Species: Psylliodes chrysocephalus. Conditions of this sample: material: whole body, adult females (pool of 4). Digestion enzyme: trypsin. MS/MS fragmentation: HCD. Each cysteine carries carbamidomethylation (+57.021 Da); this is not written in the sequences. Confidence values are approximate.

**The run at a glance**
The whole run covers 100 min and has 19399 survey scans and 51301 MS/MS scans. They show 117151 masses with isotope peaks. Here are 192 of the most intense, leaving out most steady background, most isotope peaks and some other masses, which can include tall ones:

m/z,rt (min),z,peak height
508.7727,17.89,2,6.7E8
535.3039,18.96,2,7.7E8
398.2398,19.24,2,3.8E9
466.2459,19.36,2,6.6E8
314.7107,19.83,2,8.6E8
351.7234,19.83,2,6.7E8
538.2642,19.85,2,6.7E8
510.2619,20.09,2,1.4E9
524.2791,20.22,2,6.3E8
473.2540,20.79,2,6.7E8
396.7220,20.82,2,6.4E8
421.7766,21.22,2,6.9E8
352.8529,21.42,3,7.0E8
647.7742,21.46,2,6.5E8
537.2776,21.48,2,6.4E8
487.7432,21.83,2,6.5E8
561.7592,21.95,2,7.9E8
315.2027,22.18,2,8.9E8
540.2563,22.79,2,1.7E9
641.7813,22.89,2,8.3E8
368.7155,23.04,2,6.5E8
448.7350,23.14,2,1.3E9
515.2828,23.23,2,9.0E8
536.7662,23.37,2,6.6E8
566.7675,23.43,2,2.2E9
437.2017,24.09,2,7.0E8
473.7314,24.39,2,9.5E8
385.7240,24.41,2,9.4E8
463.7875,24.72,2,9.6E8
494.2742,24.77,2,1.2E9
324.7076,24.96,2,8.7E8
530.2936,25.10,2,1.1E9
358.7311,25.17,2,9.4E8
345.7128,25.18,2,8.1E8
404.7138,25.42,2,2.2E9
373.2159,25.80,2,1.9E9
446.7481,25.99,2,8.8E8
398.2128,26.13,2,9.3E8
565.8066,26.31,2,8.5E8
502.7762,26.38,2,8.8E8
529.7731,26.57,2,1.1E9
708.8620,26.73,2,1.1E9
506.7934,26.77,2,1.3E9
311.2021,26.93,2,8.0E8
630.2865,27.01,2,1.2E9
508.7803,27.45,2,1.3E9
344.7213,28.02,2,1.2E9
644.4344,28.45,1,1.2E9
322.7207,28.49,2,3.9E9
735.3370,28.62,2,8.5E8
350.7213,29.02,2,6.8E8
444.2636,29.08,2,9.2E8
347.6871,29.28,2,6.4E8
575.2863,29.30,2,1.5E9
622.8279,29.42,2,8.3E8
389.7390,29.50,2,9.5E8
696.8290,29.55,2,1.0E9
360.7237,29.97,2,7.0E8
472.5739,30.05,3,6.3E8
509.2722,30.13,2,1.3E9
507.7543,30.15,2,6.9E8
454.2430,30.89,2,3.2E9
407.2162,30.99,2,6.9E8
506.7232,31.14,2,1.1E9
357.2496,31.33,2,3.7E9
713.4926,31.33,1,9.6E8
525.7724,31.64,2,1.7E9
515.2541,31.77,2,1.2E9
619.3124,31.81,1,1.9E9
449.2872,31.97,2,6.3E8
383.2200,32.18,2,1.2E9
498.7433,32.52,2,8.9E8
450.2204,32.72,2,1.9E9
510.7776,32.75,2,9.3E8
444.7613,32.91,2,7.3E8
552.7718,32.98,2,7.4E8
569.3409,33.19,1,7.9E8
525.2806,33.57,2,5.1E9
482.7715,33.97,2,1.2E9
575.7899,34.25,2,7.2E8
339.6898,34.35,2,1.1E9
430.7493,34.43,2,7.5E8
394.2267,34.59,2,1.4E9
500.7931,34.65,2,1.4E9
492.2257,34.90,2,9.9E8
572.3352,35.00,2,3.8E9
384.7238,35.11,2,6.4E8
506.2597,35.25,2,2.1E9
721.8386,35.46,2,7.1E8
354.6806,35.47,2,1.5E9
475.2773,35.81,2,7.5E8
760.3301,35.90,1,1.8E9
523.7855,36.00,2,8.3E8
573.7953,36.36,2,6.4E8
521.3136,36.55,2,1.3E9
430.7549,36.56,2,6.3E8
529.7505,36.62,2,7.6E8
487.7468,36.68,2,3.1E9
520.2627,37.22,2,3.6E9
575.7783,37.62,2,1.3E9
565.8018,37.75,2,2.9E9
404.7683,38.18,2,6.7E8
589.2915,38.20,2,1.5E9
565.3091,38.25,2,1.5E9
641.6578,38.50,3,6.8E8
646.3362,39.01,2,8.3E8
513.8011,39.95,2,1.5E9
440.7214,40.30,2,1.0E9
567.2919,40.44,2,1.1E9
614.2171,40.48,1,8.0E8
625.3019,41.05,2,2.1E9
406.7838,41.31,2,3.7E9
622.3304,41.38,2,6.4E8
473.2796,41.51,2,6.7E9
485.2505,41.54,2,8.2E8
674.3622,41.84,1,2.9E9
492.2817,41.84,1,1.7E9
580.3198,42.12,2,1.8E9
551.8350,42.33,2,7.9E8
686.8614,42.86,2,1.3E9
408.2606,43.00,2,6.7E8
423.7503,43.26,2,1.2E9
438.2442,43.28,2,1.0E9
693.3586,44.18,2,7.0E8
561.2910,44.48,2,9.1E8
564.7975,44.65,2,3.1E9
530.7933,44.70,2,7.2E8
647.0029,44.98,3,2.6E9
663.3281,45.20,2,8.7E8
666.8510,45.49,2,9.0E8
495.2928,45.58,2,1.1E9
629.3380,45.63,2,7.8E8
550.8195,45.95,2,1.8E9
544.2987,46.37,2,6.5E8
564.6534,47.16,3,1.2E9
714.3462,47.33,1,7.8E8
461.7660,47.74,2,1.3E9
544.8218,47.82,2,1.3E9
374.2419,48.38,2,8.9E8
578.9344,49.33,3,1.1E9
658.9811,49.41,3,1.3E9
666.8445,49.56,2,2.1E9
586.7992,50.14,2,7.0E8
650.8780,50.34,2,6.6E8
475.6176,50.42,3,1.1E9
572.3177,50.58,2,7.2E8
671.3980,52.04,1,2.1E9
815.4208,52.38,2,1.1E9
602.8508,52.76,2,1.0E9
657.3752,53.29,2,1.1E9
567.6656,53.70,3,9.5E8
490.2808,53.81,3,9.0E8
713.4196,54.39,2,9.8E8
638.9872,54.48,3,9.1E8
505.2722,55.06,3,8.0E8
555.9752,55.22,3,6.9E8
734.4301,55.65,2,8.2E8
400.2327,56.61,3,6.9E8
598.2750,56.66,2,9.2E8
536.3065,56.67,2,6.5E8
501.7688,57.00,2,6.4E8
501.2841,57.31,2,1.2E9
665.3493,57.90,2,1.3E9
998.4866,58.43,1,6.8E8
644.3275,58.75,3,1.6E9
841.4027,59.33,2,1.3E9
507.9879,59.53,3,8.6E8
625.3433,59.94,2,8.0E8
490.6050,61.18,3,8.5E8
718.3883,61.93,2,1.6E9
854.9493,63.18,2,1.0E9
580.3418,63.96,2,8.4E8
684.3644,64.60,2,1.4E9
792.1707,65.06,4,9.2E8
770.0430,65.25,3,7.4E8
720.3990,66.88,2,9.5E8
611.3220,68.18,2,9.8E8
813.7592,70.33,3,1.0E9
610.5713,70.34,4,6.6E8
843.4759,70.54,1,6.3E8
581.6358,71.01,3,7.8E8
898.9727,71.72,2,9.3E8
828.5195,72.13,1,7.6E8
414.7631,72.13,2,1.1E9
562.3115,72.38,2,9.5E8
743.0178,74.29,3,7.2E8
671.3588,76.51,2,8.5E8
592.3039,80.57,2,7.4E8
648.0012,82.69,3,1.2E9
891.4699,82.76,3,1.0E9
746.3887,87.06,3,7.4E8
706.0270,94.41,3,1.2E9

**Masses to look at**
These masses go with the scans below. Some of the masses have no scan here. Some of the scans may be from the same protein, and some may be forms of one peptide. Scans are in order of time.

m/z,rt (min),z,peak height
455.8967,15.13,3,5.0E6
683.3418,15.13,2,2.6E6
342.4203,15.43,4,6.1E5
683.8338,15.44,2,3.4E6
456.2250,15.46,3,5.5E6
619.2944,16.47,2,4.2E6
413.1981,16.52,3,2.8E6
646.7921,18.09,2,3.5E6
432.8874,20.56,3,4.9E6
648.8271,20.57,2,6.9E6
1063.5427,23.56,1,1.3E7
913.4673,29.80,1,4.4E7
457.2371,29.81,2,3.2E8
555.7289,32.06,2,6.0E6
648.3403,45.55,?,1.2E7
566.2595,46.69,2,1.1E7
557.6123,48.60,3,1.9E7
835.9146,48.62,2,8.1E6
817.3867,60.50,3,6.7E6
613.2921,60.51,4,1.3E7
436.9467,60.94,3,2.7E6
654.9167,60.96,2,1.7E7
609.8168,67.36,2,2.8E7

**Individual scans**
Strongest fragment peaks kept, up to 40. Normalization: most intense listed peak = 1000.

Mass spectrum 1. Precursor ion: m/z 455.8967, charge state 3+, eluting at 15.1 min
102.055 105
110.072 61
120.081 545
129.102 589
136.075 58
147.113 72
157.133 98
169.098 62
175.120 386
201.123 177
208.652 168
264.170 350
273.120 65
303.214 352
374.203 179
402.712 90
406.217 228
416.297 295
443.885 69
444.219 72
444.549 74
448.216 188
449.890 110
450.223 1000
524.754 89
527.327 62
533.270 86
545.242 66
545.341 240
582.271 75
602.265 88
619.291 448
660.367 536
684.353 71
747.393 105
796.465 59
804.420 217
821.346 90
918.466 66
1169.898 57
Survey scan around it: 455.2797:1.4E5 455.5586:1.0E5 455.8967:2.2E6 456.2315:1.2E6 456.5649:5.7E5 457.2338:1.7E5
Top hit: KGDFNGSDEIKR (firm)
Source protein: Uncharacterized protein (PSYICH_LOCUS7881, A0A9P0G9J8)
Assigned peaks: 102.055 is Imm-E; 120.081 is Imm-F; 169.098 is b(2)-17; 175.120 is y(1); 208.652 is y(3)^2; 264.170 is y(4)-18^2; 273.120 is b(5)-17^2; 303.214 is y(2); 374.203 is y(6)^2; 402.712 is y(7)^2; 416.297 is y(3); 448.216 is b(4); 449.890 is p-18^3; 450.223 is p-17^3; 524.754 is y(9)-17^2; 527.327 is y(4)-18; 533.270 is y(9)^2; 545.242 is b(5)-17; 545.341 is y(4); 582.271 is y(10)-17^2; 660.367 is y(5); 747.393 is y(6); 804.420 is y(7); 821.346 is b(8); 918.466 is y(8)

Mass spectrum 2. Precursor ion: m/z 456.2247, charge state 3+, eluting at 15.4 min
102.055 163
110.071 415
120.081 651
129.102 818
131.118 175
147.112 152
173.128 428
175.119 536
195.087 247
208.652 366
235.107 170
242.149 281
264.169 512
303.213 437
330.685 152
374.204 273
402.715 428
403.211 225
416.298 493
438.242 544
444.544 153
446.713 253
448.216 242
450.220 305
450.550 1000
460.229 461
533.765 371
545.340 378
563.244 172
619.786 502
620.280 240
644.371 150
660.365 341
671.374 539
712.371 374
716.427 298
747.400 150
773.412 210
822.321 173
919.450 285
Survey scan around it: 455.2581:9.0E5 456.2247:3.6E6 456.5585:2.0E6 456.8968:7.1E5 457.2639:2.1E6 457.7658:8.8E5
Compared with scan 1, the neutral mass is about 0.98 Da heavier. The peaks in common include that scan's y(2), y(3), y(3)^2, y(4), y(5), y(6), y(6)^2 and y(7)^2. Moved by the same mass, divided by the ion's charge: scan 1's b(8) to 822.321, y(8) to 919.450, y(9)^2 to 533.765.
Top hit: KGDFN[Deamidated]GSDEIKR (firm)
Source protein: Uncharacterized protein (PSYICH_LOCUS7881, A0A9P0G9J8)
Assigned peaks: 102.055 is Imm-E; 120.081 is Imm-F; 175.119 is y(1); 208.652 is y(3)^2; 264.169 is y(4)-18^2; 303.213 is y(2); 330.685 is y(5)^2; 374.204 is y(6)^2; 402.715 is y(7)^2; 416.298 is y(3); 448.216 is b(4); 450.220 is p-18^3; 450.550 is p-17^3; 460.229 is y(8)^2; 533.765 is y(9)^2; 545.340 is y(4); 563.244 is b(5); 619.786 is y(11)^2; 660.365 is y(5); 747.400 is y(6); 822.321 is b(8); 919.450 is y(8)

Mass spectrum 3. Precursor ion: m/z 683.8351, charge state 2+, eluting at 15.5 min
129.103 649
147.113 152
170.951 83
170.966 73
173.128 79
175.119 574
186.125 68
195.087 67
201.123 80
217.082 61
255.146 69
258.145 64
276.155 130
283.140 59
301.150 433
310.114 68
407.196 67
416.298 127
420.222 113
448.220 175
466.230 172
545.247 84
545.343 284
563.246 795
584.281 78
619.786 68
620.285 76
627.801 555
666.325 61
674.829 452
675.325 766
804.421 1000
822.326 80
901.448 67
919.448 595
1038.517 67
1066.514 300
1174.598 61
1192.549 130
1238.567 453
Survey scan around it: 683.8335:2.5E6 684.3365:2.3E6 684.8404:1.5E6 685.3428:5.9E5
Same neutral mass as scan 2, at another charge and at about the same time. The peaks in common include scan 2's b(4), b(5), b(8), y(1), y(3), y(4), y(8) and y(11)^2.
Top hit: KGDFN[Deamidated]GSDEIKR (firm)
Source protein: Uncharacterized protein (PSYICH_LOCUS7881, A0A9P0G9J8)
Assigned peaks: 175.119 is y(1); 186.125 is b(2); 283.140 is b(3)-18; 301.150 is b(3); 416.298 is y(3); 420.222 is a(4); 448.220 is b(4); 545.343 is y(4); 563.246 is b(5); 619.786 is y(11)^2; 620.285 is y(11)^2 M+1; 674.829 is p-18^2; 675.325 is p-17^2; 804.421 is y(7); 822.326 is b(8); 919.448 is y(8); 1066.514 is y(9); 1192.549 is b(11); 1238.567 is y(11)

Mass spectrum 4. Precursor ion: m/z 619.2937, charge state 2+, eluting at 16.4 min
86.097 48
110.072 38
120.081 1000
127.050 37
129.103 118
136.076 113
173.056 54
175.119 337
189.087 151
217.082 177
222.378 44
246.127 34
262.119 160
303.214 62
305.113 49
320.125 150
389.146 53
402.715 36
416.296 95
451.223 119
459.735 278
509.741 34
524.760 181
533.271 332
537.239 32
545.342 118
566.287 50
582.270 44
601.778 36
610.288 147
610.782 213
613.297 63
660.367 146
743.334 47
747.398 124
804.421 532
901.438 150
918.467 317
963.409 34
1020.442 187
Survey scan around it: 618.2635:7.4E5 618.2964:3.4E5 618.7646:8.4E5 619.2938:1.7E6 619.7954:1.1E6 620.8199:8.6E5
Compared with scan 1, the neutral mass is about 128.10 Da lighter. Shared peaks include that scan's y(3), y(4), y(5), y(6), y(7), y(7)^2, y(8) and y(9)^2. Shifted by that mass: scan 1's b(4) to 320.125 (b(3) here).
Top hit: GDFNGSDEIKR (firm)
Source protein: Uncharacterized protein (PSYICH_LOCUS7881, A0A9P0G9J8)
Assigned peaks: 86.097 is Imm-L/I; 120.081 is Imm-F; 173.056 is b(2); 175.119 is y(1); 262.119 is internal-FN; 303.214 is y(2); 320.125 is b(3); 402.715 is y(7)^2; 416.296 is y(3); 451.223 is y(8)-17^2; 459.735 is y(8)^2; 524.760 is y(9)-17^2; 533.271 is y(9)^2; 545.342 is y(4); 582.270 is y(10)-17^2; 610.288 is p-18^2; 610.782 is p-17^2; 660.367 is y(5); 747.398 is y(6); 804.421 is y(7); 901.438 is y(8)-17; 918.467 is y(8)

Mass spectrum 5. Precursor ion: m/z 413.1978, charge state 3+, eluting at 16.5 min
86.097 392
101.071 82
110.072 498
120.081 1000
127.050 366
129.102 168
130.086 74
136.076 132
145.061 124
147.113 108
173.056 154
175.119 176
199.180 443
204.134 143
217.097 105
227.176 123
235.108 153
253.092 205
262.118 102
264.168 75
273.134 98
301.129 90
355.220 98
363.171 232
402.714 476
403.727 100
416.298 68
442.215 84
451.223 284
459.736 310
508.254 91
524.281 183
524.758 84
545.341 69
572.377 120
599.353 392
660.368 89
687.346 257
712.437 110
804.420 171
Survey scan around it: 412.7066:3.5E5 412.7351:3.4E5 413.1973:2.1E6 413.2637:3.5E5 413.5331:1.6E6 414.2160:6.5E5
The same neutral mass as scan 4, in a different charge state and at about the same time. The peaks in common include that scan's b(2), y(1), y(3), y(4), y(5), y(7), y(7)^2 and y(8)^2.
Top hit: GDFNGSDEIKR (firm)
Source protein: Uncharacterized protein (PSYICH_LOCUS7881, A0A9P0G9J8)
Assigned peaks: 86.097 is Imm-L/I; 120.081 is Imm-F; 145.061 is a(2); 173.056 is b(2); 175.119 is y(1); 262.118 is internal-FN; 264.168 is y(4)-18^2; 402.714 is y(7)^2; 416.298 is y(3); 451.223 is y(8)-17^2; 459.736 is y(8)^2; 524.758 is y(9)-17^2; 545.341 is y(4); 660.368 is y(5); 804.420 is y(7)

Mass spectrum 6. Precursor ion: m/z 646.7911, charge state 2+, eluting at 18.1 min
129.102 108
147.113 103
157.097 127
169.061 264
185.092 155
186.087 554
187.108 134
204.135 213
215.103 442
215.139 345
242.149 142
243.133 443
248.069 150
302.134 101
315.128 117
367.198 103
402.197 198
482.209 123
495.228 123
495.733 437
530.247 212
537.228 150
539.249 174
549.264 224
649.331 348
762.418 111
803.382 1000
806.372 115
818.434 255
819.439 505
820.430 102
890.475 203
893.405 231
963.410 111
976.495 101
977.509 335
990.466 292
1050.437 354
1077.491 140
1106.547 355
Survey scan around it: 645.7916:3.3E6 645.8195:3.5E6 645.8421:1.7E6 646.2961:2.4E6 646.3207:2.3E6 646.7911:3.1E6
Top hit: LESCPGCSLNR (good)
Source protein: Selenoprotein M (PSYICH_LOCUS3945, A0A9P0CHK3)
Assigned peaks: 215.139 is a(2); 243.133 is b(2); 402.197 is y(7)^2; 482.209 is y(8)^2; 803.382 is y(7); 963.410 is y(8); 1050.437 is y(9)

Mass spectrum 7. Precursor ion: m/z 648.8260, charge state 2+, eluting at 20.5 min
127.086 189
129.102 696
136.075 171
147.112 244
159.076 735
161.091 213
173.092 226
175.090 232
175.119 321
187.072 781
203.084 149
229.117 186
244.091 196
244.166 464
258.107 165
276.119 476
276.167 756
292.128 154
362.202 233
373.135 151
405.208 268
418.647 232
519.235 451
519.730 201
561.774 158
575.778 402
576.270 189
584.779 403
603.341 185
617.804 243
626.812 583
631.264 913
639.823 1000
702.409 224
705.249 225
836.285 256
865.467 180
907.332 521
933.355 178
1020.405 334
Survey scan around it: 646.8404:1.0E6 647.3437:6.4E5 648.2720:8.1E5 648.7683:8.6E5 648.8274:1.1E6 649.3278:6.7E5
Top hit: EASGSYVQISQK (good)
Source protein: K Homology domain-containing protein (PSYICH_LOCUS11278, A0A9P0D5A4)
Assigned peaks: 129.102 is y(1)-18; 136.075 is Imm-Y; 147.112 is y(1); 173.092 is a(2); 362.202 is y(3); 575.778 is y(11)-17^2; 603.341 is y(5); 639.823 is p-18^2; 702.409 is y(6); 865.467 is y(7)

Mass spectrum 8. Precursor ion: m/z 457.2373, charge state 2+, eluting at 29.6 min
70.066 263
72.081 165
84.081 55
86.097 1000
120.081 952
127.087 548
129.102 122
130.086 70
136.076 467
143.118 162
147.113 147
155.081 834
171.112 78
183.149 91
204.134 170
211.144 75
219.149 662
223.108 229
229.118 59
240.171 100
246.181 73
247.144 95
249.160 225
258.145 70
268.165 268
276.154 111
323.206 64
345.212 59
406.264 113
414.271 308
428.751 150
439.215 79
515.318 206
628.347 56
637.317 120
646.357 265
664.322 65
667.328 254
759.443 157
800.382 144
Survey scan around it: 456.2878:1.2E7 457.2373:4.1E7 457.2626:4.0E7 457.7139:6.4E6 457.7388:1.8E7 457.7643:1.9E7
Top hit: FVDLYEK (good)
Source protein: Uncharacterized protein (PSYICH_LOCUS7881, A0A9P0G9J8)
Assigned peaks: 72.081 is Imm-V; 84.081 is Imm-K-17; 86.097 is Imm-L/I; 120.081 is Imm-F; 129.102 is y(1)-18; 130.086 is y(1)-17; 136.076 is Imm-Y; 147.113 is y(1); 219.149 is a(2); 229.118 is internal-DL; 247.144 is b(2); 258.145 is y(2)-18; 276.154 is y(2); 439.215 is y(3); 667.328 is y(5)
Likely interfering peptide: GPLMTPIGK/2 at m/z 457.26, with 155.081 is b(2); 204.134 is y(2); 268.165 is b(3); 414.271 is y(4); 515.318 is y(5); 646.357 is y(6); 759.443 is y(7)

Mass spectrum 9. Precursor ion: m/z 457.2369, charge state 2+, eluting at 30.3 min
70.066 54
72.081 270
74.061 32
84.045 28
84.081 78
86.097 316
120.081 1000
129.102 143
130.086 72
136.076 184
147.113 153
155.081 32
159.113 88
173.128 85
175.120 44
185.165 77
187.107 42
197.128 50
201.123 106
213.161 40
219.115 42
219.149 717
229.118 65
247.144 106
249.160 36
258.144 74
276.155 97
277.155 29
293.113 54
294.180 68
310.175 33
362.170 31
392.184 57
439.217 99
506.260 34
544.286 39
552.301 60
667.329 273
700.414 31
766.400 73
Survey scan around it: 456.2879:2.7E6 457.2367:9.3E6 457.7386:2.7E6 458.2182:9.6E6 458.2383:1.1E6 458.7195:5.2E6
Same precursor as scan 8. The peaks in common include scan 8's b(2), y(1), y(2), y(3) and y(5).
Top hit: FVDLYEK (firm)
Source protein: Uncharacterized protein (PSYICH_LOCUS7881, A0A9P0G9J8)
Assigned peaks: 72.081 is Imm-V; 84.045 is Imm-E-18; 84.081 is Imm-K-17; 86.097 is Imm-L/I; 120.081 is Imm-F; 129.102 is y(1)-18; 130.086 is y(1)-17; 136.076 is Imm-Y; 147.113 is y(1); 201.123 is internal-DL-28; 219.149 is a(2); 229.118 is internal-DL; 247.144 is b(2); 249.160 is internal-LY-28; 258.144 is y(2)-18; 276.155 is y(2); 277.155 is internal-LY; 293.113 is internal-YE; 362.170 is b(3); 392.184 is internal-DLY; 439.217 is y(3); 552.301 is y(4); 667.329 is y(5); 766.400 is y(6)

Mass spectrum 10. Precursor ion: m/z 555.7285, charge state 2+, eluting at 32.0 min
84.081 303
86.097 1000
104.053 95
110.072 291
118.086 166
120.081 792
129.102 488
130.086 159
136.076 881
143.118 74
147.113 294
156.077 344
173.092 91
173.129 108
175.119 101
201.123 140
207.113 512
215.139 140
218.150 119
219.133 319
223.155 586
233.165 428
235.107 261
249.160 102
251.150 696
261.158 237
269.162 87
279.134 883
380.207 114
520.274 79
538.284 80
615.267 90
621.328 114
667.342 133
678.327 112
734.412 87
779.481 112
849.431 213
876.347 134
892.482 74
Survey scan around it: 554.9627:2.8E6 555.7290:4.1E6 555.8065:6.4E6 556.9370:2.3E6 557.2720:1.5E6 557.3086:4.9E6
Top hit: YATCCWLH (tentative)
Source protein: Uncharacterized protein (PSYICH_LOCUS7881, A0A9P0G9J8), if the peptide is right
Assigned peaks: 86.097 is Imm-L/I; 110.072 is Imm-H; 136.076 is Imm-Y; 156.077 is y(1); 207.113 is a(2); 235.107 is b(2); 251.150 is y(2)-18; 269.162 is y(2); 615.267 is y(4); 876.347 is y(6)

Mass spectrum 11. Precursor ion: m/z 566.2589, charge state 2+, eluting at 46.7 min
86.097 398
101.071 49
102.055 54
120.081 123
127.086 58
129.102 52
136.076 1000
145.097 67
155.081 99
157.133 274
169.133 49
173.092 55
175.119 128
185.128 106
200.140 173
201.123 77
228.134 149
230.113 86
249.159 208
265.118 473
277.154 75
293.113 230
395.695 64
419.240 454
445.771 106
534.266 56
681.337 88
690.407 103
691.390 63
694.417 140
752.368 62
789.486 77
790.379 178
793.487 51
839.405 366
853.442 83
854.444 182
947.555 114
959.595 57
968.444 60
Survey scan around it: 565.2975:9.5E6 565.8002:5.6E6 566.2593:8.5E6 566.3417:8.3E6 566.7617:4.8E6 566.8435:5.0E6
Top hit: YESAFDPFR (firm)
Source protein: K Homology domain-containing protein (PSYICH_LOCUS11278, A0A9P0D5A4)
Assigned peaks: 102.055 is Imm-E; 120.081 is Imm-F; 136.076 is Imm-Y; 175.119 is y(1); 265.118 is a(2); 293.113 is b(2); 419.240 is y(3); 534.266 is y(4); 681.337 is y(5); 752.368 is y(6); 839.405 is y(7); 968.444 is y(8)

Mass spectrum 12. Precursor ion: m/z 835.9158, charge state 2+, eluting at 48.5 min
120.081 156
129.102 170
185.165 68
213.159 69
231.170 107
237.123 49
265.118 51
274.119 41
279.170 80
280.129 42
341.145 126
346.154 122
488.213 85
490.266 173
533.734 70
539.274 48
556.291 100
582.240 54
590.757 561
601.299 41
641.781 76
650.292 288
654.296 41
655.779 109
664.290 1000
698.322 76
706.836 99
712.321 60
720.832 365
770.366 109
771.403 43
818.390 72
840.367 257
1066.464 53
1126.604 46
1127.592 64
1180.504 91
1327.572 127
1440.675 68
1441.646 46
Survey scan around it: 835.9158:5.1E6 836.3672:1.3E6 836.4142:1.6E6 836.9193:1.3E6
Top hit: KCIHDADPENFIVL (firm)
Source protein: Uncharacterized protein (PSYICH_LOCUS7881, A0A9P0G9J8)
Assigned peaks: 120.081 is Imm-F; 213.159 is y(2)-18; 231.170 is y(2); 341.145 is internal-PEN; 488.213 is internal-PENF; 533.734 is b(9)^2; 539.274 is b(4); 582.240 is b(10)-17^2; 590.757 is b(10)^2; 601.299 is internal-PENFI; 654.296 is b(5); 655.779 is b(11)-17^2; 664.290 is b(11)^2; 712.321 is b(12)-17^2; 720.832 is b(12)^2; 770.366 is b(13)^2; 840.367 is b(7); 1066.464 is b(9); 1180.504 is b(10); 1327.572 is b(11)

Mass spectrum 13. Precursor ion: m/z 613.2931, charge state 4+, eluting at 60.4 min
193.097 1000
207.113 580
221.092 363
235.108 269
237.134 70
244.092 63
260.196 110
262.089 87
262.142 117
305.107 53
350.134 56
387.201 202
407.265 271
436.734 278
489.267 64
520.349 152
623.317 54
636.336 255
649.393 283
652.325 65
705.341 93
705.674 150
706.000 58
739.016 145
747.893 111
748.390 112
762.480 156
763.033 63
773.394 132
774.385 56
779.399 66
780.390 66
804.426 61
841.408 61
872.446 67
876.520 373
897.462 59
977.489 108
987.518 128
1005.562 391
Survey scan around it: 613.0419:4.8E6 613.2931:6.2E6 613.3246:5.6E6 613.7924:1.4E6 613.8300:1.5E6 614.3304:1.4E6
Top hit: YATCCWLHSGLLDVHFNIDK selected as M+1 (firm)
Source protein: Uncharacterized protein (PSYICH_LOCUS7881, A0A9P0G9J8)
Assigned peaks: 207.113 is a(2); 235.108 is b(2); 262.142 is y(2); 387.201 is y(6)^2; 436.734 is y(7)^2; 489.267 is y(4); 636.336 is y(5); 705.341 is y(17)^3; 705.674 is y(17)^3 M+1; 739.016 is y(18)^3; 747.893 is y(13)^2; 748.390 is y(13)^2 M+1; 773.394 is y(6); 804.426 is y(14)^2; 872.446 is y(7); 897.462 is y(15)^2; 977.489 is y(16)^2

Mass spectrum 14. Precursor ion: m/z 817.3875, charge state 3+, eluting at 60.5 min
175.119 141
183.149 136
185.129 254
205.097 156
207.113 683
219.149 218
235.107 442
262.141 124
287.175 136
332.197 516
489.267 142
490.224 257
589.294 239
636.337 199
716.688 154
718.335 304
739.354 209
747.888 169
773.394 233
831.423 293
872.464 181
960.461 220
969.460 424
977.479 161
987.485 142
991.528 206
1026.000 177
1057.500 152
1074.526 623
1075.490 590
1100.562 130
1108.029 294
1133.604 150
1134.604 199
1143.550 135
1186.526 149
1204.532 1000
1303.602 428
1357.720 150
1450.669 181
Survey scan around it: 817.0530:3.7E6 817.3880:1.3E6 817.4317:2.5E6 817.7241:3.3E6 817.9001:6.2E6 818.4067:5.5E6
Top hit: YATCCWLHSGLLDVHFNIDK selected as M+1 (firm)
Source protein: Uncharacterized protein (PSYICH_LOCUS7881, A0A9P0G9J8)
Assigned peaks: 207.113 is a(2); 235.107 is b(2); 262.141 is y(2); 489.267 is y(4); 636.337 is y(5); 747.888 is y(13)^2; 773.394 is y(6); 872.464 is y(7); 969.460 is y(8)-18; 977.479 is y(16)^2; 987.485 is y(8); 1057.500 is y(17)^2; 1100.562 is y(9); 1108.029 is y(18)^2; 1143.550 is y(19)^2; 1357.720 is y(12)

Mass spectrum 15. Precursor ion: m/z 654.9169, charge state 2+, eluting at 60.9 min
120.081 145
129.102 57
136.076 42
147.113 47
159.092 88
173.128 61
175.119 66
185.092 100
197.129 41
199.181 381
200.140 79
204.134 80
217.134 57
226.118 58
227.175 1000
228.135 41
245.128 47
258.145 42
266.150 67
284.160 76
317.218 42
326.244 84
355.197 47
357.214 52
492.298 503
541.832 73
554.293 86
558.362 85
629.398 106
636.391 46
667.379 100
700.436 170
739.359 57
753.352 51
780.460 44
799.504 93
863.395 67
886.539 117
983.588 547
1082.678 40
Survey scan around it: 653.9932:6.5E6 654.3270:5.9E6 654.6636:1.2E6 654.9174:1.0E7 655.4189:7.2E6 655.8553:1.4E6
Top hit: LLVPSVAAGAIIGK (firm)
Source protein: K Homology domain-containing protein (PSYICH_LOCUS11278, A0A9P0D5A4)
Assigned peaks: 129.102 is y(1)-18; 147.113 is y(1); 185.092 is internal-PS; 197.129 is internal-VP; 199.181 is a(2); 204.134 is y(2); 227.175 is b(2); 258.145 is internal-SVA; 266.150 is internal-VPS-18; 284.160 is internal-VPS; 317.218 is y(3); 326.244 is b(3); 355.197 is internal-PSVA; 492.298 is y(11)^2; 541.832 is y(12)^2; 558.362 is y(6); 629.398 is y(7); 700.436 is y(8); 799.504 is y(9); 886.539 is y(10); 983.588 is y(11)

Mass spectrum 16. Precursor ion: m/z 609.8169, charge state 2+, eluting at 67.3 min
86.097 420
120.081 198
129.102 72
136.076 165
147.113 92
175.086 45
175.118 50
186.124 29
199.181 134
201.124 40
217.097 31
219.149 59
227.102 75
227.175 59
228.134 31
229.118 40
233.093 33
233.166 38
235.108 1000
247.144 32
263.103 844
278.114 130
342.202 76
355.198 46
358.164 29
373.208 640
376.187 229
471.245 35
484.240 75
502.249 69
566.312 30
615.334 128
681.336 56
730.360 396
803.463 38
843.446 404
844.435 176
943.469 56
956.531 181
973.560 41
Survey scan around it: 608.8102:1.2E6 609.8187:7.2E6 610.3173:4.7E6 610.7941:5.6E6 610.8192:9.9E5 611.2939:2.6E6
Top hit: DFLLDIEPEK (firm)
Source protein: Uncharacterized protein (PSYICH_LOCUS7881, A0A9P0G9J8)
Assigned peaks: 86.097 is Imm-L/I; 120.081 is Imm-F; 129.102 is y(1)-18; 147.113 is y(1); 199.181 is internal-LL-28; 201.124 is internal-LD-28; 227.102 is internal-EP; 227.175 is internal-LL; 229.118 is internal-LD; 235.108 is a(2); 263.103 is b(2); 342.202 is internal-LLD; 355.198 is y(3)-18; 373.208 is y(3); 376.187 is b(3); 471.245 is internal-LDIE; 484.240 is y(4)-18; 502.249 is y(4); 615.334 is y(5); 730.360 is y(6); 843.446 is y(7); 943.469 is b(8); 956.531 is y(8)

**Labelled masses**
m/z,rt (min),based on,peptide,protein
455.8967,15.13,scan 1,KGDFNGSDEIKR,Uncharacterized protein (A0A9P0G9J8)
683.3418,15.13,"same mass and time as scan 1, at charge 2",KGDFNGSDEIKR,Uncharacterized protein (A0A9P0G9J8)
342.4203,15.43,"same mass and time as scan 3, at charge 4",KGDFN[Deamidated]GSDEIKR,Uncharacterized protein (A0A9P0G9J8)
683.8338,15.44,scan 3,KGDFN[Deamidated]GSDEIKR,Uncharacterized protein (A0A9P0G9J8)
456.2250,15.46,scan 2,KGDFN[Deamidated]GSDEIKR,Uncharacterized protein (A0A9P0G9J8)
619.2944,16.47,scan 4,GDFNGSDEIKR,Uncharacterized protein (A0A9P0G9J8)
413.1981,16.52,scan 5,GDFNGSDEIKR,Uncharacterized protein (A0A9P0G9J8)
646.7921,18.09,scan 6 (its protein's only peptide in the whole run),LESCPGCSLNR,Selenoprotein M (A0A9P0CHK3) (rests on one peptide)
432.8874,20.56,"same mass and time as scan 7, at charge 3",EASGSYVQISQK,K Homology domain-containing protein (A0A9P0D5A4)
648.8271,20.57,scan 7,EASGSYVQISQK,K Homology domain-containing protein (A0A9P0D5A4)
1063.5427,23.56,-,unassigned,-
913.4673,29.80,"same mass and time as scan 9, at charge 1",FVDLYEK,Uncharacterized protein (A0A9P0G9J8)
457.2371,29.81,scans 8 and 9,FVDLYEK,Uncharacterized protein (A0A9P0G9J8)
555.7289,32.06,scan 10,YATCCWLH (uncertain),"Uncharacterized protein (A0A9P0G9J8), if the peptide is right"
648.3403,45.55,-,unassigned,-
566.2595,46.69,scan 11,YESAFDPFR,K Homology domain-containing protein (A0A9P0D5A4)
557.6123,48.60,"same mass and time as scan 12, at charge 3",KCIHDADPENFIVL,Uncharacterized protein (A0A9P0G9J8)
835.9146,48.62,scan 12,KCIHDADPENFIVL,Uncharacterized protein (A0A9P0G9J8)
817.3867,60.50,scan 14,YATCCWLHSGLLDVHFNIDK selected as M+1,Uncharacterized protein (A0A9P0G9J8)
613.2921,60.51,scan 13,YATCCWLHSGLLDVHFNIDK selected as M+1,Uncharacterized protein (A0A9P0G9J8)
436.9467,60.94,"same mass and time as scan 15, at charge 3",LLVPSVAAGAIIGK,K Homology domain-containing protein (A0A9P0D5A4)
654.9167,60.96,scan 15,LLVPSVAAGAIIGK,K Homology domain-containing protein (A0A9P0D5A4)
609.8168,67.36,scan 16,DFLLDIEPEK,Uncharacterized protein (A0A9P0G9J8)

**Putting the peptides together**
- Scans 1, 2, 3, 4, 5, 8, 9, 12, 13, 14 and 16: 6 peptides of Uncharacterized protein (PSYICH_LOCUS7881, A0A9P0G9J8). These scans cover residues 54-95, 100-106 and 128-141 of its 141 residues. Scan 10 may belong here too.
- Scans 7, 11 and 15: 3 peptides of K Homology domain-containing protein (PSYICH_LOCUS11278, A0A9P0D5A4). These scans cover residues 61-74, 176-187 and 398-406 of its 537 residues.